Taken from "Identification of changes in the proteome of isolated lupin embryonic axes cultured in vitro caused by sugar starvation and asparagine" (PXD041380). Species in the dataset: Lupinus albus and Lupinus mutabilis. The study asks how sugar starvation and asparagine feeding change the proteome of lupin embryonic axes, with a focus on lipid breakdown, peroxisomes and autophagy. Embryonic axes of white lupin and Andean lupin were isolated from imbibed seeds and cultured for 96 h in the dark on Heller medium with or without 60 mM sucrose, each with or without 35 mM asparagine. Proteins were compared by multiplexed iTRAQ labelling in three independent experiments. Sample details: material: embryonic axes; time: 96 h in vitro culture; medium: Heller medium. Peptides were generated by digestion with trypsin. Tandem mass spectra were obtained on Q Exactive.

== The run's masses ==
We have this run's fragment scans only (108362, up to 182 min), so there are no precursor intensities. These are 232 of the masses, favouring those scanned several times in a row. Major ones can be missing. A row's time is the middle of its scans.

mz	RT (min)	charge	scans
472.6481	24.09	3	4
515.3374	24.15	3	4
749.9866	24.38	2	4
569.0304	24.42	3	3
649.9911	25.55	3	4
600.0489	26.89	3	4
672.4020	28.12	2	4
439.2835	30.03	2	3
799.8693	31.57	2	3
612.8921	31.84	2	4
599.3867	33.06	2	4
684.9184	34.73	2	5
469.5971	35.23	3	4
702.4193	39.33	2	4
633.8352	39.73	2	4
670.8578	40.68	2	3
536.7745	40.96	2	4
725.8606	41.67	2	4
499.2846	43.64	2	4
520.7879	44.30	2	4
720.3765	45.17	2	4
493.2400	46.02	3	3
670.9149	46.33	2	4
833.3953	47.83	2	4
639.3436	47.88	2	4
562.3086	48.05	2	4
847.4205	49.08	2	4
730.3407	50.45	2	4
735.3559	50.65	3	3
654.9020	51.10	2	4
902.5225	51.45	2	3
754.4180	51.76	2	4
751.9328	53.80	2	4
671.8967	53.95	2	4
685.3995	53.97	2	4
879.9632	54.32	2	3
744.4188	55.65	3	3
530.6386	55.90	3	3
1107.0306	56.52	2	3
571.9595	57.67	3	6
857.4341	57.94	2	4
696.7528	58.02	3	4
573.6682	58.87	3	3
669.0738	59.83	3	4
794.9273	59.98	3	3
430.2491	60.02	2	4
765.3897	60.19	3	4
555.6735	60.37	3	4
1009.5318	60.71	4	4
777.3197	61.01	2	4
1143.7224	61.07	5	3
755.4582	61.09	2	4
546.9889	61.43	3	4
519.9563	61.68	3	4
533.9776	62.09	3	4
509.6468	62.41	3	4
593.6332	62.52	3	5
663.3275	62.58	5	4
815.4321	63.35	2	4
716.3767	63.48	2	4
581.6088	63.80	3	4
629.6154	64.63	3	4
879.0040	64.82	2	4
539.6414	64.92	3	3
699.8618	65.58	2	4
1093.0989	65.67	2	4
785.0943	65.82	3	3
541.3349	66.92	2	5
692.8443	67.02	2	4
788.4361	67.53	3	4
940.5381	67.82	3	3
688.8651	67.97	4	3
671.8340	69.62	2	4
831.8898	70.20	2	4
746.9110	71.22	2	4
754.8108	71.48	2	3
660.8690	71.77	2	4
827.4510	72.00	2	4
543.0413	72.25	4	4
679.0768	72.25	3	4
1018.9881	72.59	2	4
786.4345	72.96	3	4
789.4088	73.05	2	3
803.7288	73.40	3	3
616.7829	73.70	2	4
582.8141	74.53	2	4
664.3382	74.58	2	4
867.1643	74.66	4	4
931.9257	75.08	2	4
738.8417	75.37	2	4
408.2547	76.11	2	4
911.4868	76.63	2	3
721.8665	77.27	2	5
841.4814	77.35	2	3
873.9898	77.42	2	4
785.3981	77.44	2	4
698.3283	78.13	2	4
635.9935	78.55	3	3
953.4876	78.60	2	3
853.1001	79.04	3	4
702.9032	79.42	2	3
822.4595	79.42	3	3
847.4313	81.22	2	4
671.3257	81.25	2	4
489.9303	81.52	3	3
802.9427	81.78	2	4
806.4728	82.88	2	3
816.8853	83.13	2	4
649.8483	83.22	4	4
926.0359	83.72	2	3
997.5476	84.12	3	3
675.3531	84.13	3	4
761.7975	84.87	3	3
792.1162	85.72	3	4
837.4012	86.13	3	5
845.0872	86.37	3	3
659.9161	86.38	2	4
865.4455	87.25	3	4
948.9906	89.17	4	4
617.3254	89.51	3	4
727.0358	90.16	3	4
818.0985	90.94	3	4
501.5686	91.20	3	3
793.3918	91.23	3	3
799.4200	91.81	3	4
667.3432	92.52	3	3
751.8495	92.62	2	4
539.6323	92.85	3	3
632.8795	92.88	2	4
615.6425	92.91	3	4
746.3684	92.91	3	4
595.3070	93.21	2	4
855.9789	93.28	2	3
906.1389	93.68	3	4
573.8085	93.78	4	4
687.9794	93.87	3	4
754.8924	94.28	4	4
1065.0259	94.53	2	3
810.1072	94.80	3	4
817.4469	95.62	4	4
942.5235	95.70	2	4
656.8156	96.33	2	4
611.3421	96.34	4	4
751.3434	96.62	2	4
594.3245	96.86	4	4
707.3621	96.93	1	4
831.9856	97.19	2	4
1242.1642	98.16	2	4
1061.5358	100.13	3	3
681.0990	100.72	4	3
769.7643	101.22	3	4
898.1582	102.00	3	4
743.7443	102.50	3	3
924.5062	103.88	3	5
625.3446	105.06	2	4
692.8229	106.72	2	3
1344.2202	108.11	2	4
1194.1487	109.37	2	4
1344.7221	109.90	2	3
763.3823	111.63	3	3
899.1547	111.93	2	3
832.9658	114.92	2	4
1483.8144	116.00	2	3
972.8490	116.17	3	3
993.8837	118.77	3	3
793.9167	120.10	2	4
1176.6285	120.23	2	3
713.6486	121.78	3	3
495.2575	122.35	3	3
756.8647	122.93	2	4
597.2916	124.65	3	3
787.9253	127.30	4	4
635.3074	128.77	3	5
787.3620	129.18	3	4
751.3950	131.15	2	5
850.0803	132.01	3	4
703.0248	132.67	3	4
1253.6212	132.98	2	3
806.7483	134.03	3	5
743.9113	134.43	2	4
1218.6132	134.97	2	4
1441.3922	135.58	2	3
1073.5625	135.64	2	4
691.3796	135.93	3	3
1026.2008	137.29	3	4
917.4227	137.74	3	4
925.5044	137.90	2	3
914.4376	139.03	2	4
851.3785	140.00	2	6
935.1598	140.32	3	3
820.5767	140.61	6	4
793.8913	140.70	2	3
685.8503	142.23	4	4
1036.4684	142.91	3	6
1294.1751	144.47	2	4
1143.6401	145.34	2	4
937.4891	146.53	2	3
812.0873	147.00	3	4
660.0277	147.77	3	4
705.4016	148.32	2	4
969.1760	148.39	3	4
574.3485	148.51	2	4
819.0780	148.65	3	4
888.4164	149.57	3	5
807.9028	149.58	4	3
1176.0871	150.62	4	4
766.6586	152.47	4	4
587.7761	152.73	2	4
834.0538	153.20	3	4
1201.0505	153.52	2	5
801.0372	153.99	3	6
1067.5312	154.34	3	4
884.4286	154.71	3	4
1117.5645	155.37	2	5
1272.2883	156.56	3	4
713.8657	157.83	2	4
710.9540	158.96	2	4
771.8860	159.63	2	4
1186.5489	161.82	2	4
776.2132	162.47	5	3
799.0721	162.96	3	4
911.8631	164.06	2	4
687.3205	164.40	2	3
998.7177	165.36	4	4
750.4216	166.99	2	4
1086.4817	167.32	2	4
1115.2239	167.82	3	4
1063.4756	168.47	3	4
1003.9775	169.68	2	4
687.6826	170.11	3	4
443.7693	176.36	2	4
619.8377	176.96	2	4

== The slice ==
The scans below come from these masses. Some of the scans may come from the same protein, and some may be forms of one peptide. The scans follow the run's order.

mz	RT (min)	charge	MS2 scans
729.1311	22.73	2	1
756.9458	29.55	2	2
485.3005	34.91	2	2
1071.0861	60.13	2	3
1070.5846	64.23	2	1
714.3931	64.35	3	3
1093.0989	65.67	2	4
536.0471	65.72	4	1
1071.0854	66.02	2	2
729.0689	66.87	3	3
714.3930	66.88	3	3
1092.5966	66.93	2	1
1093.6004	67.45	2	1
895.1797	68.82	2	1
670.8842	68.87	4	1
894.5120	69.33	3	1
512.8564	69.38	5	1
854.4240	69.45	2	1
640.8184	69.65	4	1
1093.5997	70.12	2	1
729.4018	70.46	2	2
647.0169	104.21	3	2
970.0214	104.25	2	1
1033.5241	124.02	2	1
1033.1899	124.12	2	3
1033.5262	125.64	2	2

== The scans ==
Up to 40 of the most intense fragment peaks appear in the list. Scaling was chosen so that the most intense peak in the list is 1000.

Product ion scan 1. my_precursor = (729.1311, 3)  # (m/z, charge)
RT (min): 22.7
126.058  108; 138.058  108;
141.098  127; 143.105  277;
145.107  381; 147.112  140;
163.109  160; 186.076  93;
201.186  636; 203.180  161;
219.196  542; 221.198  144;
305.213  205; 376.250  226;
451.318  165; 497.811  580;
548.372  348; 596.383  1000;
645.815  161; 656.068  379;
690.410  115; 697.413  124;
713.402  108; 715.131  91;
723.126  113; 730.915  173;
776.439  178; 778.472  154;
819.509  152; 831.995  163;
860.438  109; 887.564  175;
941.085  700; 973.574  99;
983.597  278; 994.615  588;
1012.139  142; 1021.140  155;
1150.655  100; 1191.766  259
Fragment annotation: whole tag at 305.213, b1 at 376.250, y1 at 451.318, b4(2+) at 497.811, y2 at 548.372, y5(2+) at 596.383, precursor-H2O(3+) at 723.126, b7(2+) at 819.509, b4 at 994.615, y5 at 1191.766
Leading candidate: [+304.2054]-AAK[+304.2054]DPNK[+304.2054]PK[+304.2054]
Confidence: 0.98

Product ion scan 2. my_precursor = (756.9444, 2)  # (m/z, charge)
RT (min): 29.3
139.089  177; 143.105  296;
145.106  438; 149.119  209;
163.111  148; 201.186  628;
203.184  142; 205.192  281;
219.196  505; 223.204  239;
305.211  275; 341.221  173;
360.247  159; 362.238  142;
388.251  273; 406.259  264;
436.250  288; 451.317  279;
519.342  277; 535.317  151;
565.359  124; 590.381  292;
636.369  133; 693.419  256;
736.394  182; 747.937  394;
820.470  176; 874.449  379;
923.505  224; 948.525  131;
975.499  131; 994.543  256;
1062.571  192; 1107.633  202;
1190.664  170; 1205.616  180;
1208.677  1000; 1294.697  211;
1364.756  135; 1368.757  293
Fragment annotation: whole tag at 305.211, b1 at 406.259, y1 at 451.317, b2 at 519.342, y2 at 565.359, b3 at 590.381, y4 at 693.419, precursor-H2O(2+) at 747.937, b5 at 820.470, y6 at 923.505, b7 at 948.525, y7 at 994.543, b8 at 1062.571, y8 at 1107.633
Leading candidate: [+304.2054]-TLATEGANK[+304.2054]
Confidence: 0.99

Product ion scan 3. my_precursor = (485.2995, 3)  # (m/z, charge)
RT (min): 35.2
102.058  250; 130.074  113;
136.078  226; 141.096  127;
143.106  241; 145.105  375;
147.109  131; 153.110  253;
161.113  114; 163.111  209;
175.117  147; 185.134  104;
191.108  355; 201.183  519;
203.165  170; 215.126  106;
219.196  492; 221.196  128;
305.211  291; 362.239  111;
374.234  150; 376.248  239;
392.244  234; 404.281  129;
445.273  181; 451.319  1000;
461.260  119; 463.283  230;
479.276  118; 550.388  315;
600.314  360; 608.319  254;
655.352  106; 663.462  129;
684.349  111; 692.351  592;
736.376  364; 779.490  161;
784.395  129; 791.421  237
Fragment annotation: whole tag at 305.211, b1 at 362.239, b2-H2O at 445.273, y1 at 451.319, b2 at 463.283, y2 at 550.388, b4 at 692.351, b5 at 791.421
Leading candidate: [+304.2054]-GTNDVIVK[+304.2054]
Confidence: 0.99

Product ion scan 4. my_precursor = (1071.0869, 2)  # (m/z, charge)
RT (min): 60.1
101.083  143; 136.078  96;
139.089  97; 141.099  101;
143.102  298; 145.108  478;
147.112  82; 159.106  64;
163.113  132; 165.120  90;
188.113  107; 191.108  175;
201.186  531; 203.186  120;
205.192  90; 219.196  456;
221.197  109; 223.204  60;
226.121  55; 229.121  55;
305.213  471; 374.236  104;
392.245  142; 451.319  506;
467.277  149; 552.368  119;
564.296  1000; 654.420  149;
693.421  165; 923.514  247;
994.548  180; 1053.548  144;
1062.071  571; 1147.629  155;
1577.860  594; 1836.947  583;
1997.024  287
Against scan 2, this peptide measures about 628.28 Da heavier. Recurring here: scan 2's y1, y4, y6 and y7. Moved by the same mass: that scan's b2 to 1147.629 (b9 here).
Fragment annotation: whole tag at 305.213, b1 at 392.245, y1 at 451.319, b3 at 564.296, y4 at 693.421, y6 at 923.514, y7 at 994.548, b9 at 1147.629
Leading candidate: [+304.2054]-SGN[+0.9840]GVVNTLATEGANK[+304.2054]
Confidence: 0.85
Also possible: anything else (confidence 0.15)

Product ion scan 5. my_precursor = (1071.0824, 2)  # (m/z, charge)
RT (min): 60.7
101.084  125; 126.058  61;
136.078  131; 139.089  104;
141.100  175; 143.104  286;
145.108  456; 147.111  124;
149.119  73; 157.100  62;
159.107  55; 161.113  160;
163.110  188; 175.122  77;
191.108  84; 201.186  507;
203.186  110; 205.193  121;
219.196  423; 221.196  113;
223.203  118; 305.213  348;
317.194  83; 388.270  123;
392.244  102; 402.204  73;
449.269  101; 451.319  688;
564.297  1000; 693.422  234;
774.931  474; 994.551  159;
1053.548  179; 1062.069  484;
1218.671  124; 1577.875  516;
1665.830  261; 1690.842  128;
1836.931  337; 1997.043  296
The same precursor as scan 4. Recurring here: that scan's b1, b3, y1, y4 and y7.
Fragment annotation: whole tag at 305.213, b1 at 392.244, b2 at 449.269, y1 at 451.319, b3 at 564.297, y4 at 693.422, y7 at 994.551, precursor-H2O(2+) at 1062.069, b10 at 1218.671, y13 at 1577.875, b15 at 1690.842
Leading candidate: [+304.2054]-SGN[+0.9840]GVVNTLATEGANK[+304.2054]
Confidence: 0.60
Also possible: anything else (confidence 0.40)

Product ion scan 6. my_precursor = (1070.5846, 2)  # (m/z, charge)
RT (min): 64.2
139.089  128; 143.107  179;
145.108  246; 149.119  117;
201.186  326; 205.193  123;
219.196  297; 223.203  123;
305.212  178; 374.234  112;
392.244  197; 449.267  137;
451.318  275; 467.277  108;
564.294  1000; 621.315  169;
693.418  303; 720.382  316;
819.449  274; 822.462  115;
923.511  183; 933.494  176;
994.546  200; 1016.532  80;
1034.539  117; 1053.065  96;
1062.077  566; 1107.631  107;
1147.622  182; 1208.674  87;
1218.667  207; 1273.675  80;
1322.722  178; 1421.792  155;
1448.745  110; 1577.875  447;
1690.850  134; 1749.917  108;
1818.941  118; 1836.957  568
Compared with scan 4, the neutral mass is about 1.00 Da lighter. The peaks in common include scan 4's b1, y1, y4, y6 and y7.
Fragment annotation: whole tag at 305.212, b1 at 392.244, b2 at 449.267, y1 at 451.318, y4 at 693.418, y5 at 822.462, y6 at 923.511, y7 at 994.546, b8-NH3 at 1016.532, precursor-NH3(2+) at 1062.077, y8 at 1107.631, y9 at 1208.674, y10 at 1322.722, y11 at 1421.792, y13 at 1577.875
Leading candidate: [+304.2054]-SGNGVVNTLATEGANK[+304.2054]
Confidence: 0.90

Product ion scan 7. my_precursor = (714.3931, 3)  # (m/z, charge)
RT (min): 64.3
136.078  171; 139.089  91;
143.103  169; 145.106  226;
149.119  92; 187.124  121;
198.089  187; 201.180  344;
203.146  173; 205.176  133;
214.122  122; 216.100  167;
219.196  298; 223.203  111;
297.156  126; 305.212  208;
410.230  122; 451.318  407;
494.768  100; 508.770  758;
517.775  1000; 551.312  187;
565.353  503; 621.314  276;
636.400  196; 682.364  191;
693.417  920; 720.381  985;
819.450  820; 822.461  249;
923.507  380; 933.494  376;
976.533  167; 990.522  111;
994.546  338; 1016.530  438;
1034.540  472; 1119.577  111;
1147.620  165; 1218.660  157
Same neutral mass as scan 4, in a different charge state, but 4 min later. Recurring here: scan 4's b9, y1, y4, y6 and y7.
Fragment annotation: whole tag at 305.212, y1 at 451.318, b4 at 621.314, y3 at 636.400, y4 at 693.417, b5 at 720.381, b6 at 819.450, y5 at 822.461, y6 at 923.507, b7 at 933.494, y7-H2O at 976.533, y7 at 994.546, b8-H2O at 1016.530, b8 at 1034.540, b9 at 1147.620, b10 at 1218.660
Leading candidate: [+304.2054]-SGN[+0.9840]GVVNTLATEGANK[+304.2054]
Confidence: 0.95

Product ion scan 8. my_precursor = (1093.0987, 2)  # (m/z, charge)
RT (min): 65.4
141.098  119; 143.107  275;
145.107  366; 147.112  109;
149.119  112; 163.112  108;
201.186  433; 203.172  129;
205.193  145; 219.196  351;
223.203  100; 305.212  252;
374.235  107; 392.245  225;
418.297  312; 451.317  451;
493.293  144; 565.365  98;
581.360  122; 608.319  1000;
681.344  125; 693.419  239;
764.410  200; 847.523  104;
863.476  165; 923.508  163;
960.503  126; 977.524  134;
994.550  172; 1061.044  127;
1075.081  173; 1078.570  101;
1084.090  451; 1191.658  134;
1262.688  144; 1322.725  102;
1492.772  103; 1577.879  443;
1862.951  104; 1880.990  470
Against scan 2, the neutral mass is about 672.31 Da heavier. Shared peaks include that scan's y1, y2, y4, y6 and y7. Moved by the same mass: scan 2's b1 to 1078.570 (b8 here), b2 to 1191.658 (b9 here), b3 to 1262.688 (b10 here), b5 to 1492.772 (b12 here).
Fragment annotation: whole tag at 305.212, b1 at 392.245, y1 at 451.317, b2 at 493.293, y2 at 565.365, b3 at 608.319, y4 at 693.419, b5 at 764.410, b6 at 863.476, y6 at 923.508, b7-NH3 at 960.503, b7 at 977.524, y7 at 994.550, b8 at 1078.570, precursor-H2O(2+) at 1084.090, b9 at 1191.658, b10 at 1262.688, y10 at 1322.725, b12 at 1492.772, y13 at 1577.879
Leading candidate: [+304.2054]-STN[+0.9840]GVVNTLATEGANK[+304.2054]
Confidence: 0.99

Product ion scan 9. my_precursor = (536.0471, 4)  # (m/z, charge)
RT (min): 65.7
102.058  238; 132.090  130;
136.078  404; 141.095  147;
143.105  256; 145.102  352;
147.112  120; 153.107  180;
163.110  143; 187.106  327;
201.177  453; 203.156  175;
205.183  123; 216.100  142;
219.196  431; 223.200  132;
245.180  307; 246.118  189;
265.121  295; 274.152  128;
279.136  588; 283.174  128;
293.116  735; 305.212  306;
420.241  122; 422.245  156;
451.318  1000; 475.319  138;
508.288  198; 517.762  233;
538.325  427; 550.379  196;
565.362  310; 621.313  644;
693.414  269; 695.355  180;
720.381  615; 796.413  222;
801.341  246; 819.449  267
Same neutral mass as scan 7, at another charge. Shared peaks include scan 7's b4, b5, b6, y1 and y4.
Fragment annotation: whole tag at 305.212, y1 at 451.318, y2 at 565.362, b4 at 621.313, y4 at 693.414, b5 at 720.381, b6 at 819.449
Leading candidate: [+304.2054]-SGN[+0.9840]GVVNTLATEGANK[+304.2054]
Confidence: 0.85
Also possible: anything else (confidence 0.15)

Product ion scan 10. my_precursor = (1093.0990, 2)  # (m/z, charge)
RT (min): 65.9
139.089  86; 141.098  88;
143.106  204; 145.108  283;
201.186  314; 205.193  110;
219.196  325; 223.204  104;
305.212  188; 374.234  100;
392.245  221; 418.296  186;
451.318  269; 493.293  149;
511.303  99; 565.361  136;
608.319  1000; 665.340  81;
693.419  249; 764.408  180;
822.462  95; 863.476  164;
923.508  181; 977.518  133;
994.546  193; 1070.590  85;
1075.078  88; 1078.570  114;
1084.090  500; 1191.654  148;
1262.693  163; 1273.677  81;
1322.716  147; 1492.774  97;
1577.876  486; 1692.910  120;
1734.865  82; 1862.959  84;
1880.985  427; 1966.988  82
Same precursor as scan 8. Shared peaks include that scan's b12, y1, y2, y4, y6, y7, y10 and y13.
Fragment annotation: whole tag at 305.212, b1 at 392.245, y1 at 451.318, b2 at 493.293, y2 at 565.361, b3 at 608.319, b4 at 665.340, y4 at 693.419, b5 at 764.408, y5 at 822.462, b6 at 863.476, y6 at 923.508, b7 at 977.518, y7 at 994.546, b8 at 1078.570, precursor-H2O(2+) at 1084.090, b9 at 1191.654, b10 at 1262.693, y10 at 1322.716, b12 at 1492.774, y13 at 1577.876, y14 at 1692.910, b15 at 1734.865
Leading candidate: [+304.2054]-STN[+0.9840]GVVNTLATEGANK[+304.2054]
Confidence: 0.99

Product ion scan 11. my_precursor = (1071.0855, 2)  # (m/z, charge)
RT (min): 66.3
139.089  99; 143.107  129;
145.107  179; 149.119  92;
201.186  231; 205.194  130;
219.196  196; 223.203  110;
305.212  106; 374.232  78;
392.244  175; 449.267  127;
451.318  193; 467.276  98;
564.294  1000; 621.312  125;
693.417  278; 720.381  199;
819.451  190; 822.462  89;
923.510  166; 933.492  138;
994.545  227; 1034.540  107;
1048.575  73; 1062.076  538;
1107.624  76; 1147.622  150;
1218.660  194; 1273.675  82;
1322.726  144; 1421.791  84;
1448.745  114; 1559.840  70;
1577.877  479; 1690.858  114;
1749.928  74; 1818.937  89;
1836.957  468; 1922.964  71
Same neutral mass as scan 7, in a different charge state, but 2 min later. Recurring here: scan 7's b8, b9, b10, y1, y4, y5, y6 and y7.
Fragment annotation: whole tag at 305.212, b1 at 392.244, b2 at 449.267, y1 at 451.318, b3 at 564.294, b4 at 621.312, y4 at 693.417, b5 at 720.381, b6 at 819.451, y5 at 822.462, y6 at 923.510, b7 at 933.492, y7 at 994.545, b8 at 1034.540, precursor-H2O(2+) at 1062.076, y8 at 1107.624, b9 at 1147.622, b10 at 1218.660, y10 at 1322.726, y11 at 1421.791, b12 at 1448.745, y13 at 1577.877, b15 at 1690.858, y15 at 1749.928
Leading candidate: [+304.2054]-SGN[+0.9840]GVVNTLATEGANK[+304.2054]
Confidence: 0.99

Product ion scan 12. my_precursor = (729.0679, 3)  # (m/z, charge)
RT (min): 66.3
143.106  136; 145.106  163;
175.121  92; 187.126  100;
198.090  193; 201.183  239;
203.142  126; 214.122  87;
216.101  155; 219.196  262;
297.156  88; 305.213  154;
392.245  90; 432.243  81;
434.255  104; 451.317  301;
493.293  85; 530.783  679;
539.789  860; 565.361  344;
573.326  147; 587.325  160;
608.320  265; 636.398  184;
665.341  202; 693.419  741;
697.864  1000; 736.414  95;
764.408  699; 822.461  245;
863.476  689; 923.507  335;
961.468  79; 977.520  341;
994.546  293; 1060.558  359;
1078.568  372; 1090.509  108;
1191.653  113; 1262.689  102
Same neutral mass as scan 8, in a different charge state. Recurring here: that scan's b8, b9, b10, y1, y2, y4, y6 and y7.
Fragment annotation: whole tag at 305.213, b1 at 392.245, y1 at 451.317, b2 at 493.293, y2 at 565.361, b3 at 608.320, y3 at 636.398, b4 at 665.341, y4 at 693.419, a5 at 736.414, b5 at 764.408, y5 at 822.461, b6 at 863.476, y6 at 923.507, b7 at 977.520, y7 at 994.546, b8-H2O at 1060.558, b8 at 1078.568, b9 at 1191.653, b10 at 1262.689
Leading candidate: [+304.2054]-STN[+0.9840]GVVNTLATEGANK[+304.2054]
Confidence: 0.99

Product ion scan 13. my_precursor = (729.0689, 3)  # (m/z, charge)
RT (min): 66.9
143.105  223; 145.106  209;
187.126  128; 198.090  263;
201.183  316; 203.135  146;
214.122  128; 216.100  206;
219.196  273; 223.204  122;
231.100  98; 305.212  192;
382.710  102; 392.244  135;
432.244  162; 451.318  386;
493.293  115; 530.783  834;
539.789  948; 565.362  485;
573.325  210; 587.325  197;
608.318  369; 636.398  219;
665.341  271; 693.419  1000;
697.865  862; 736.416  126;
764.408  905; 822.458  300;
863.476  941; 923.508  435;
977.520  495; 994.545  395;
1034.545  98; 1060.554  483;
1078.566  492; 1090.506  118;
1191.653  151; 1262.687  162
The same neutral mass as scan 10, at another charge. Recurring here: that scan's b9, b10, y1, y2, y4, y5, y6 and y7.
Fragment annotation: whole tag at 305.212, b1 at 392.244, y1 at 451.318, b2 at 493.293, y2 at 565.362, b3 at 608.318, y3 at 636.398, b4 at 665.341, y4 at 693.419, a5 at 736.416, b5 at 764.408, y5 at 822.458, b6 at 863.476, y6 at 923.508, b7 at 977.520, y7 at 994.545, b8-H2O at 1060.554, b8 at 1078.566, b9 at 1191.653, b10 at 1262.687
Leading candidate: [+304.2054]-STN[+0.9840]GVVNTLATEGANK[+304.2054]
Confidence: 0.99

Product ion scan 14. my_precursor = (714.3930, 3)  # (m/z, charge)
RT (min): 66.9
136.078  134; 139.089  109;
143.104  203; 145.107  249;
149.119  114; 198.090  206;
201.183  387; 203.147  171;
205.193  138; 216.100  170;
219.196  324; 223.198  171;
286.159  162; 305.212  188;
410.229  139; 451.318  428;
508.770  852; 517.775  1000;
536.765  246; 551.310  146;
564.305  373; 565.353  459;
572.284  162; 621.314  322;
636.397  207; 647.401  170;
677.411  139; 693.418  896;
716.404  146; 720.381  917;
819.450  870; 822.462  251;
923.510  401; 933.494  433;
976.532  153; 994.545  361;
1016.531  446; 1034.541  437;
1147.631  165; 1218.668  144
The same precursor as scan 7, but 3 min later. Recurring here: scan 7's b9, b10, y1, y3, y4, y5, y6 and y7.
Fragment annotation: whole tag at 305.212, y1 at 451.318, b4 at 621.314, y3 at 636.397, y4 at 693.418, b5 at 720.381, b6 at 819.450, y5 at 822.462, y6 at 923.510, b7 at 933.494, y7-H2O at 976.532, y7 at 994.545, b8-H2O at 1016.531, b8 at 1034.541, b9 at 1147.631, b10 at 1218.668
Leading candidate: [+304.2054]-SGN[+0.9840]GVVNTLATEGANK[+304.2054]
Confidence: 0.95

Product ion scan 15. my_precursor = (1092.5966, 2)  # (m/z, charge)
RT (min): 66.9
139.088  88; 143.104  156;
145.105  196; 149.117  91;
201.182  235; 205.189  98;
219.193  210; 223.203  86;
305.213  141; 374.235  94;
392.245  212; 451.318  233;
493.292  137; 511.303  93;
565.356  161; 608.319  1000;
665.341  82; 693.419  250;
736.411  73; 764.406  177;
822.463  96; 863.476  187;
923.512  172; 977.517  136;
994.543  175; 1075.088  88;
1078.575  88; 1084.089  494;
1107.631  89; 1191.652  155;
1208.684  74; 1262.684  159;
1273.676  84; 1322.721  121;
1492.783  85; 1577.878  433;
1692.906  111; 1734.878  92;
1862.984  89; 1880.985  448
Against scan 12, this peptide measures about 1.00 Da lighter. Shared peaks include that scan's b1, b2, y1, y2, y4, y5, y6 and y7.
Fragment annotation: whole tag at 305.213, b1 at 392.245, y1 at 451.318, b2 at 493.292, y2 at 565.356, y4 at 693.419, y5 at 822.463, y6 at 923.512, y7-NH3 at 977.517, y7 at 994.543, precursor-NH3(2+) at 1084.089, y8 at 1107.631, y9-NH3 at 1191.652, y9 at 1208.684, y10 at 1322.721, y13 at 1577.878
Leading candidate: [+304.2054]-STNGVVNTLATEGANK[+304.2054]
Confidence: 0.90

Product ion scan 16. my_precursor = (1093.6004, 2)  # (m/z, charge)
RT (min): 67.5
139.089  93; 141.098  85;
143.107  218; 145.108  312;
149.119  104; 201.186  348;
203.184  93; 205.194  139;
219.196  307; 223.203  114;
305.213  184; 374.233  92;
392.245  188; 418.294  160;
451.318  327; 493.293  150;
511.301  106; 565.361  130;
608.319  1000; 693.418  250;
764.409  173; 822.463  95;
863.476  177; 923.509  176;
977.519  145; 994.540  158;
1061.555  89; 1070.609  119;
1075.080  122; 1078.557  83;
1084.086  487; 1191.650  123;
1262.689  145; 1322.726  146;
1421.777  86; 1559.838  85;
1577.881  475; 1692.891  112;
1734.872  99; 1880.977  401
Fragment annotation: whole tag at 305.213, b1 at 392.245, y1 at 451.318, b2 at 493.293, y2 at 565.361, b3 at 608.319, y4 at 693.418, b5 at 764.409, y5 at 822.463, b6 at 863.476, y6 at 923.509, b7 at 977.519, y7 at 994.540, precursor-H2O(2+) at 1084.086, b9 at 1191.650, b10 at 1262.689, y10 at 1322.726, y11 at 1421.777, y13 at 1577.881, y14 at 1692.891, b15 at 1734.872
Leading candidate: [+304.2054]-STN[+0.9840]GVVNTLATEGANK[+304.2054] with an M+1 precursor
Confidence: 0.90

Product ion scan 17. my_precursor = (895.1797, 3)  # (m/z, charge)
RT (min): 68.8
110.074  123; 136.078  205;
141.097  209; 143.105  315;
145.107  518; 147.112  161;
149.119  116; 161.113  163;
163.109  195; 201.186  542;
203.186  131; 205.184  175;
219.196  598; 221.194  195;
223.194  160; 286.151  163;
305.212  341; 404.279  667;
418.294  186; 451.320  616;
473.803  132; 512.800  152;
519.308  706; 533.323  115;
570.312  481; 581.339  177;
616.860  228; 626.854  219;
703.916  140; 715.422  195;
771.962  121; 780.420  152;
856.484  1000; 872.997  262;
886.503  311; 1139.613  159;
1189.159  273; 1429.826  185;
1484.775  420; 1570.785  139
Fragment annotation: whole tag at 305.212, y5(2+) at 473.803, b4(2+) at 512.800, b5(2+) at 570.312, b6(2+) at 626.854, y10(2+) at 715.422, y11(2+) at 771.962, b5 at 1139.613, y10 at 1429.826
Leading candidate: [+304.2054]-K[+304.2054]GDDDLPGLTDIEK[+304.2054]PR with an M+2 precursor
Confidence: 0.80
Also possible: anything else (confidence 0.20)

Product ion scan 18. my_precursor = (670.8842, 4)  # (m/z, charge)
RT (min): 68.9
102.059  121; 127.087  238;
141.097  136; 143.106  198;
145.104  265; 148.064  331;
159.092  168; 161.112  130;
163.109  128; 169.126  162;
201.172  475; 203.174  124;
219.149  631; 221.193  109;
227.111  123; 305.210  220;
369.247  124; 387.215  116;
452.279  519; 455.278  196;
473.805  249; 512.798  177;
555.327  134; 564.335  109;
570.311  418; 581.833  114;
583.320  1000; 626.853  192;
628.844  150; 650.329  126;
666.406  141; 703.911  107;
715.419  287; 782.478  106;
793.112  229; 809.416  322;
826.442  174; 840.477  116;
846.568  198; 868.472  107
Fragment annotation: whole tag at 305.210, b3(2+) at 455.278, y5(2+) at 473.805, y7(2+) at 581.833, y10(2+) at 715.419
Leading candidate: [+304.2054]-K[+304.2054]GDNDLPGLTDIEK[+304.2054]PR
Confidence: 0.90

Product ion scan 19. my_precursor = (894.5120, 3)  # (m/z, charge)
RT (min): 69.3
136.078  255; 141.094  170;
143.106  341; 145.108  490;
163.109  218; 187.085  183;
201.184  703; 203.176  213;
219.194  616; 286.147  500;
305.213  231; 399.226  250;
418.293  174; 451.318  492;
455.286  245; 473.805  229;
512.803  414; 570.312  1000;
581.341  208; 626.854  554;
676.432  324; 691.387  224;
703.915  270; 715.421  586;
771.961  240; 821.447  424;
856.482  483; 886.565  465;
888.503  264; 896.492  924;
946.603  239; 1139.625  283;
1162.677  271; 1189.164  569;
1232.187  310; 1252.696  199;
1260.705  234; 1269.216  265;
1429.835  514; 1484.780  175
Fragment annotation: whole tag at 305.213, b3(2+) at 455.286, y5(2+) at 473.805, b4(2+) at 512.803, b5(2+) at 570.312, b6(2+) at 626.854, y10(2+) at 715.421, y11(2+) at 771.961, precursor-H2O(3+) at 888.503, y5 at 946.603, b5 at 1139.625, y7 at 1162.677, b6 at 1252.696, y10 at 1429.835
Leading candidate: [+304.2054]-K[+304.2054]GDDDLPGLTDIEK[+304.2054]PR
Confidence: 0.90

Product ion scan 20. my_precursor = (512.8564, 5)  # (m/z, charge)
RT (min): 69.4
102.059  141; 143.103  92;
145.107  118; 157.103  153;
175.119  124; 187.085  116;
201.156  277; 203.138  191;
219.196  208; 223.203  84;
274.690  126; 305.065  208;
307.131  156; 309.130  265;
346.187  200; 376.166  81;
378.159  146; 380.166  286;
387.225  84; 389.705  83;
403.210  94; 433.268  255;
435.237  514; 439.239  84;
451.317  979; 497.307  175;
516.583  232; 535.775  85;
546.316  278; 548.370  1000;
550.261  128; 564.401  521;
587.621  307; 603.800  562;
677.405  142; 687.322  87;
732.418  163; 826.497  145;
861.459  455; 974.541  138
Fragment annotation: y1 at 175.119, b3(2+) at 346.187, b4(2+) at 389.705, y10(3+) at 403.210, y3 at 435.237, b5(2+) at 439.239, b11(3+) at 516.583, y9(2+) at 535.775, y4 at 550.261, b13(3+) at 587.621, b8(2+) at 603.800, y5 at 687.322
Leading candidate: [+304.2054]-RDDSVVDDFHGVNIHDPYR
Confidence: 0.99

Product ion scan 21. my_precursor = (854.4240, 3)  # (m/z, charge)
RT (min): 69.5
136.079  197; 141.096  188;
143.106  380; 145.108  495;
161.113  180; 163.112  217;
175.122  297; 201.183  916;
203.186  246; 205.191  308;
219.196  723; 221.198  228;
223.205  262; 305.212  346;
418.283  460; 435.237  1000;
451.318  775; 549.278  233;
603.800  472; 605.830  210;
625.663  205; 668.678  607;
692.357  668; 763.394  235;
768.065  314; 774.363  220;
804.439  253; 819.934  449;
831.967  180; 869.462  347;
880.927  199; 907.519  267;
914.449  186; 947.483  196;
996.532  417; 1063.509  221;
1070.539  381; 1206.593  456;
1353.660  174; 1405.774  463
Fragment annotation: y1 at 175.122, whole tag at 305.212, y3 at 435.237, b8(2+) at 603.800, b11(2+) at 774.363, b13(2+) at 880.927, y7 at 914.449, b16(2+) at 1063.509, y9 at 1070.539, b8 at 1206.593, b9 at 1353.660
Leading candidate: [+304.2054]-RDDSVVDDFHGVNIHDPYR with an M+1 precursor
Confidence: 0.90

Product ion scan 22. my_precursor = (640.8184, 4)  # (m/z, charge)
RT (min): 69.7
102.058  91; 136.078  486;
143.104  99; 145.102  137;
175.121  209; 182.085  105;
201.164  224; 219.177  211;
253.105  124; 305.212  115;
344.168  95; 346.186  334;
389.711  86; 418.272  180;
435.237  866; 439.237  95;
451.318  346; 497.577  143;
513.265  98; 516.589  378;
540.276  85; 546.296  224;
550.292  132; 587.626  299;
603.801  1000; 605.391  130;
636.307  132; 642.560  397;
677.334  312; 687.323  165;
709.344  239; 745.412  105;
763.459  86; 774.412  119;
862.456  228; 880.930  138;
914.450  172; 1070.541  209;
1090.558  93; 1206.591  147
The same neutral mass as scan 20, at another charge and at about the same time. The peaks in common include scan 20's b4(2+), b5(2+), b8(2+), b11(3+), b13(3+), y1, y3 and y5.
Fragment annotation: immonium Y at 136.078, y1 at 175.121, whole tag at 305.212, y5(2+) at 344.168, b3(2+) at 346.186, b4(2+) at 389.711, y3 at 435.237, b5(2+) at 439.237, b10(3+) at 497.577, b11(3+) at 516.589, b7(2+) at 546.296, b13(3+) at 587.626, b8(2+) at 603.801, precursor-H2O(4+) at 636.307, b9(2+) at 677.334, y5 at 687.323, b16(3+) at 709.344, b13(2+) at 880.930, y7 at 914.450, y9 at 1070.541, b8 at 1206.591
Leading candidate: [+304.2054]-RDDSVVDDFHGVNIHDPYR
Confidence: 0.99

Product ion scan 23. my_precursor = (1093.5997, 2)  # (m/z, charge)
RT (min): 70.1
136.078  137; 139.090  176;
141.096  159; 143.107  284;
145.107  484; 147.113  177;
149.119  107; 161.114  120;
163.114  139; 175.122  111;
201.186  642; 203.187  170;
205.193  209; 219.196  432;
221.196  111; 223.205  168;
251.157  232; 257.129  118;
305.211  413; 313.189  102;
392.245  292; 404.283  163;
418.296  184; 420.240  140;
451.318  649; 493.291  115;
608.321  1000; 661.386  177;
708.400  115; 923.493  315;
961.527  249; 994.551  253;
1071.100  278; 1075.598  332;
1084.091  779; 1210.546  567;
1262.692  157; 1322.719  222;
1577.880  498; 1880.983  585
Fragment annotation: whole tag at 305.211, int. VVN at 313.189, b1 at 392.245, y1 at 451.318, b2 at 493.291, b3 at 608.321, y7 at 994.551, precursor-H2O(2+) at 1084.091, b10 at 1262.692, y10 at 1322.719, y13 at 1577.880
Leading candidate: [+304.2054]-STN[+0.9840]GVVNTLATEGANK[+304.2054] with an M+1 precursor
Confidence: 0.60
Also possible: anything else (confidence 0.40)

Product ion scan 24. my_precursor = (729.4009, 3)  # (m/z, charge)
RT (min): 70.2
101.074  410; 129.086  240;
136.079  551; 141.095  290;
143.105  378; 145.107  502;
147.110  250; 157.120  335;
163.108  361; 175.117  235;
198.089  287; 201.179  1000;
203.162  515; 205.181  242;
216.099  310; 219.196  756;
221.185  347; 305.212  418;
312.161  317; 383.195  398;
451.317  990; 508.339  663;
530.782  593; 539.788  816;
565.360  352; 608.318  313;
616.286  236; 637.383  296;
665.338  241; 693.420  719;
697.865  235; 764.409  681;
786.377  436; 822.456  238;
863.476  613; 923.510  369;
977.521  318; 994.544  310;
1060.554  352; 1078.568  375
Fragment annotation: whole tag at 305.212, y1 at 451.317, y2 at 565.360, b3 at 608.318, b4 at 665.338, y4 at 693.420, b5 at 764.409, y5 at 822.456, b6 at 863.476, y6 at 923.510, b7 at 977.521, y7 at 994.544, b8-H2O at 1060.554, b8 at 1078.568
Leading candidate: [+304.2054]-STN[+0.9840]GVVNTLATEGANK[+304.2054] with an M+1 precursor
Confidence: 0.90

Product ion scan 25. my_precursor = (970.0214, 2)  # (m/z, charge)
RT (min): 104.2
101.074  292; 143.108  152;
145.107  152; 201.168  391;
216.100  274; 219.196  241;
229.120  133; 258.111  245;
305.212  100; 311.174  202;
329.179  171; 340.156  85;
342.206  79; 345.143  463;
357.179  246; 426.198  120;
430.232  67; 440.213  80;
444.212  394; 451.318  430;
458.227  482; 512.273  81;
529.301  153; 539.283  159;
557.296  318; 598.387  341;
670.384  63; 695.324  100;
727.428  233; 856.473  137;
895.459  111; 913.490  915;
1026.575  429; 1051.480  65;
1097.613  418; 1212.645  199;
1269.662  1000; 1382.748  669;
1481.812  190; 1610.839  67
Fragment annotation: int. EV at 229.120, int. QE at 258.111, whole tag at 305.212, b3-H2O at 311.174, b3 at 329.179, int. SQE at 345.143, int. QEV at 357.179, a4 at 430.232, b4-H2O at 440.213, int. SQEV at 444.212, y1 at 451.318, b4 at 458.227, a5 at 529.301, b5-H2O at 539.283, b5 at 557.296, y2 at 598.387, b6 at 670.384, y3 at 727.428, y4 at 856.473, b9-H2O at 895.459, y5 at 913.490, y6 at 1026.575, y7 at 1097.613, y8 at 1212.645, y9 at 1269.662, y10 at 1382.748, y11 at 1481.812, y12 at 1610.839
Leading candidate: ISQEVLGDALGEEFK[+304.2054]
Confidence: 0.99

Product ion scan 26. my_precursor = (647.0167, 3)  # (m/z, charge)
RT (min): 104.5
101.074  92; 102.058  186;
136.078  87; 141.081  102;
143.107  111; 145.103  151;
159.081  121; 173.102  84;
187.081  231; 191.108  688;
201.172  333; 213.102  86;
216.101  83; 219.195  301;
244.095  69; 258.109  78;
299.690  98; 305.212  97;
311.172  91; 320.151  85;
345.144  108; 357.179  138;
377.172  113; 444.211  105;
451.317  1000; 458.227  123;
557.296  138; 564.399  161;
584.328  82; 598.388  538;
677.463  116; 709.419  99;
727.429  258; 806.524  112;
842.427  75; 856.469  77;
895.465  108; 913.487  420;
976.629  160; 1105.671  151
Same neutral mass as scan 25, in a different charge state and at about the same time. Recurring here: that scan's b4, b5, y1, y2, y3, y4 and y5.
Fragment annotation: int. GDA at 244.095, int. QE at 258.109, whole tag at 305.212, b3-H2O at 311.172, int. QEV at 357.179, int. SQEV at 444.211, y1 at 451.317, b4 at 458.227, b5 at 557.296, y2 at 598.388, y3-H2O at 709.419, y3 at 727.429, b8 at 842.427, y4 at 856.469, b9-H2O at 895.465, y5 at 913.487
Leading candidate: ISQEVLGDALGEEFK[+304.2054]
Confidence: 0.99

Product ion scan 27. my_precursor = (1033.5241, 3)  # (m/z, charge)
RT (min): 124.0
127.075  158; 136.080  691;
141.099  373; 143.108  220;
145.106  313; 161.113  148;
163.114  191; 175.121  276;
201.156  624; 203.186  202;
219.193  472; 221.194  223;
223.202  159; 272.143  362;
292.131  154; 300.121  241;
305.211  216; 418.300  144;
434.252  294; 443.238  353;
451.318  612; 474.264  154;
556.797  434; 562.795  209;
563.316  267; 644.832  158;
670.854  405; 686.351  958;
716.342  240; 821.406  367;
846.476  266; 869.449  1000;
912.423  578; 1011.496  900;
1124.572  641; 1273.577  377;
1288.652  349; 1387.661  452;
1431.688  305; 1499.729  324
Fragment annotation: whole tag at 305.211, b1 at 434.252, y1 at 451.318, b7(2+) at 556.797, y8(2+) at 644.832, b9(2+) at 670.854, b11(2+) at 821.406, b5 at 846.476, y8 at 1288.652
Leading candidate: [+304.2054]-EIAVEHELDWDPAPSETEFFK[+304.2054] with an M+1 precursor
Confidence: 0.75
Also possible: anything else (confidence 0.25)

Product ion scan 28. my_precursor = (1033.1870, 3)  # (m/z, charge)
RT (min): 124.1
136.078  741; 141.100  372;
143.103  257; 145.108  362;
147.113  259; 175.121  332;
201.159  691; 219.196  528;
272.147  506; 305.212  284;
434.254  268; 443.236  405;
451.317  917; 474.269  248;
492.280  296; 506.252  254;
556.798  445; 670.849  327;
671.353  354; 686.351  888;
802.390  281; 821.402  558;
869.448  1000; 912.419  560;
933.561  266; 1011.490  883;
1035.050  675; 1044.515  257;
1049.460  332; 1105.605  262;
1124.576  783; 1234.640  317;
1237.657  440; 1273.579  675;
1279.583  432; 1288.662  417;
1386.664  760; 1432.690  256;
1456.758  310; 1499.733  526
Fragment annotation: immonium Y at 136.078, y1 at 175.121, whole tag at 305.212, b1 at 434.254, y4 at 474.269, y6 at 686.351, b5 at 912.419, b6 at 1011.490, y9 at 1049.460, b7 at 1124.576, b8 at 1237.657
Leading candidate: [+304.2054]-EEGYEVILINSNPATIM[+15.9949]TDPDLADR with an M+1 precursor
Confidence: 0.90

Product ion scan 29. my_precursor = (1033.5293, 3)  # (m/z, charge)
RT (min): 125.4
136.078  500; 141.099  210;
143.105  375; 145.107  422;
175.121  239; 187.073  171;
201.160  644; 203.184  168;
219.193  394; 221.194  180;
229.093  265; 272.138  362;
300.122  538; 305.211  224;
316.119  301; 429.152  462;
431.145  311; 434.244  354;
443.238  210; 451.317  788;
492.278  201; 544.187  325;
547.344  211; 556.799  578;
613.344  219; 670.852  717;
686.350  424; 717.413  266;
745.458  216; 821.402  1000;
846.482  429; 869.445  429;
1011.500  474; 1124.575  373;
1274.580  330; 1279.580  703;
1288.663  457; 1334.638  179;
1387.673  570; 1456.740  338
Fragment annotation: whole tag at 305.211, y1 at 451.317, b6(2+) at 492.278, b2 at 547.344, b7(2+) at 556.799, b8(2+) at 613.344, b9(2+) at 670.852, y3 at 745.458, b11(2+) at 821.402, b5 at 846.482, y8 at 1288.663, y10 at 1456.740
Leading candidate: [+304.2054]-EIAVEHELDWDPAPSETEFFK[+304.2054] with an M+1 precursor
Confidence: 0.99

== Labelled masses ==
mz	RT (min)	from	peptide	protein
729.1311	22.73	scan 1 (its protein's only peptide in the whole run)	[+304.2054]-AAK[+304.2054]DPNK[+304.2054]PK[+304.2054]	Putative chromatin remodeling & transcriptional activation HMG family (A0A6A5PNJ9) (rests on one peptide)
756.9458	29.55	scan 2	[+304.2054]-TLATEGANK[+304.2054]	Putative fasciclin-like arabinogalactan protein (A0A6A4P4M9)
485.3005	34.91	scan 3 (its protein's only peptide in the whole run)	[+304.2054]-GTNDVIVK[+304.2054]	Putative tubulin-specific chaperone D, tubulin-folding cofactor D (A0A6A4QXB7) (rests on one peptide)
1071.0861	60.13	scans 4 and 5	[+304.2054]-SGN[+0.9840]GVVNTLATEGANK[+304.2054]	a variant or close relative of Putative fasciclin-like arabinogalactan protein (A0A6A4P4M9)
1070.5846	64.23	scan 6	[+304.2054]-SGNGVVNTLATEGANK[+304.2054]	a variant or close relative of Putative fasciclin-like arabinogalactan protein (A0A6A4P4M9)
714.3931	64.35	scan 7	[+304.2054]-SGN[+0.9840]GVVNTLATEGANK[+304.2054]	a variant or close relative of Putative fasciclin-like arabinogalactan protein (A0A6A4P4M9)
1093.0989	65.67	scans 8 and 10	[+304.2054]-STN[+0.9840]GVVNTLATEGANK[+304.2054]	Putative fasciclin-like arabinogalactan protein (A0A6A4P4M9)
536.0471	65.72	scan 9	[+304.2054]-SGN[+0.9840]GVVNTLATEGANK[+304.2054]	a variant or close relative of Putative fasciclin-like arabinogalactan protein (A0A6A4P4M9)
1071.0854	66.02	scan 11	[+304.2054]-SGN[+0.9840]GVVNTLATEGANK[+304.2054]	a variant or close relative of Putative fasciclin-like arabinogalactan protein (A0A6A4P4M9)
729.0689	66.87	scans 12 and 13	[+304.2054]-STN[+0.9840]GVVNTLATEGANK[+304.2054]	Putative fasciclin-like arabinogalactan protein (A0A6A4P4M9)
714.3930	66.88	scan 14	[+304.2054]-SGN[+0.9840]GVVNTLATEGANK[+304.2054]	a variant or close relative of Putative fasciclin-like arabinogalactan protein (A0A6A4P4M9)
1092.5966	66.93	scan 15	[+304.2054]-STNGVVNTLATEGANK[+304.2054]	Putative fasciclin-like arabinogalactan protein (A0A6A4P4M9)
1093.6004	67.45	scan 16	[+304.2054]-STN[+0.9840]GVVNTLATEGANK[+304.2054] with an M+1 precursor	Putative fasciclin-like arabinogalactan protein (A0A6A4P4M9)
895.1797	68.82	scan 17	[+304.2054]-K[+304.2054]GDDDLPGLTDIEK[+304.2054]PR with an M+2 precursor (uncertain)	40S ribosomal protein S6 (A0A6A5MJ06) (or a close relative), if the peptide is right
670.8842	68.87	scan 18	[+304.2054]-K[+304.2054]GDNDLPGLTDIEK[+304.2054]PR	40S ribosomal protein S6 (A0A6A5MJ06)
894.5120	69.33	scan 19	[+304.2054]-K[+304.2054]GDDDLPGLTDIEK[+304.2054]PR	40S ribosomal protein S6 (A0A6A5MJ06) (or a close relative)
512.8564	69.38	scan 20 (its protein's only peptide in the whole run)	[+304.2054]-RDDSVVDDFHGVNIHDPYR	Prolyl endopeptidase (A0AAV1Y4T4) (rests on one peptide)
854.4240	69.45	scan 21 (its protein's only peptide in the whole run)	[+304.2054]-RDDSVVDDFHGVNIHDPYR with an M+1 precursor	Prolyl endopeptidase (A0AAV1Y4T4) (rests on one peptide)
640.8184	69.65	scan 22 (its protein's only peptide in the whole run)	[+304.2054]-RDDSVVDDFHGVNIHDPYR	Prolyl endopeptidase (A0AAV1Y4T4) (rests on one peptide)
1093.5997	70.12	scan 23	[+304.2054]-STN[+0.9840]GVVNTLATEGANK[+304.2054] with an M+1 precursor (uncertain)	Putative fasciclin-like arabinogalactan protein (A0A6A4P4M9), if the peptide is right
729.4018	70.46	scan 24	[+304.2054]-STN[+0.9840]GVVNTLATEGANK[+304.2054] with an M+1 precursor	Putative fasciclin-like arabinogalactan protein (A0A6A4P4M9)
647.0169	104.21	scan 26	ISQEVLGDALGEEFK[+304.2054]	40S ribosomal protein S6 (A0A6A5MJ06)
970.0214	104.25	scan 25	ISQEVLGDALGEEFK[+304.2054]	40S ribosomal protein S6 (A0A6A5MJ06)
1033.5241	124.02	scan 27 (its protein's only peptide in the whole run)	[+304.2054]-EIAVEHELDWDPAPSETEFFK[+304.2054] with an M+1 precursor (uncertain)	Putative vacuolar protein sorting-associated protein Ist1 (A0A6A4R2A7), if the peptide is right (rests on one peptide)
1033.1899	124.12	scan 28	[+304.2054]-EEGYEVILINSNPATIM[+15.9949]TDPDLADR with an M+1 precursor	Carbamoyl phosphate synthase arginine-specific large chain, chloroplastic (A0A6A5NNU8)
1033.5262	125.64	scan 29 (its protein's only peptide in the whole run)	[+304.2054]-EIAVEHELDWDPAPSETEFFK[+304.2054] with an M+1 precursor	Putative vacuolar protein sorting-associated protein Ist1 (A0A6A4R2A7) (rests on one peptide)

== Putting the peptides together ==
- Scans 2, 4, 6, 7, 8, 9, 10, 11, 12, 13, 14, 15, 16 and 24: 3 peptides of Putative fasciclin-like arabinogalactan protein (Lalb_Chr17g0349301, A0A6A4P4M9, Lupinus albus) or of its close relatives. Scans 5 and 23 may belong here too.
- Scans 18, 19, 25 and 26: 3 peptides of 40S ribosomal protein S6 (Lalb_Chr05g0218501, A0A6A5MJ06, Lupinus albus). These scans cover residues 32-46 and 118-133 of its 250 residues. 1 of the peptides could also come from a close relative. Scan 17 may belong here too.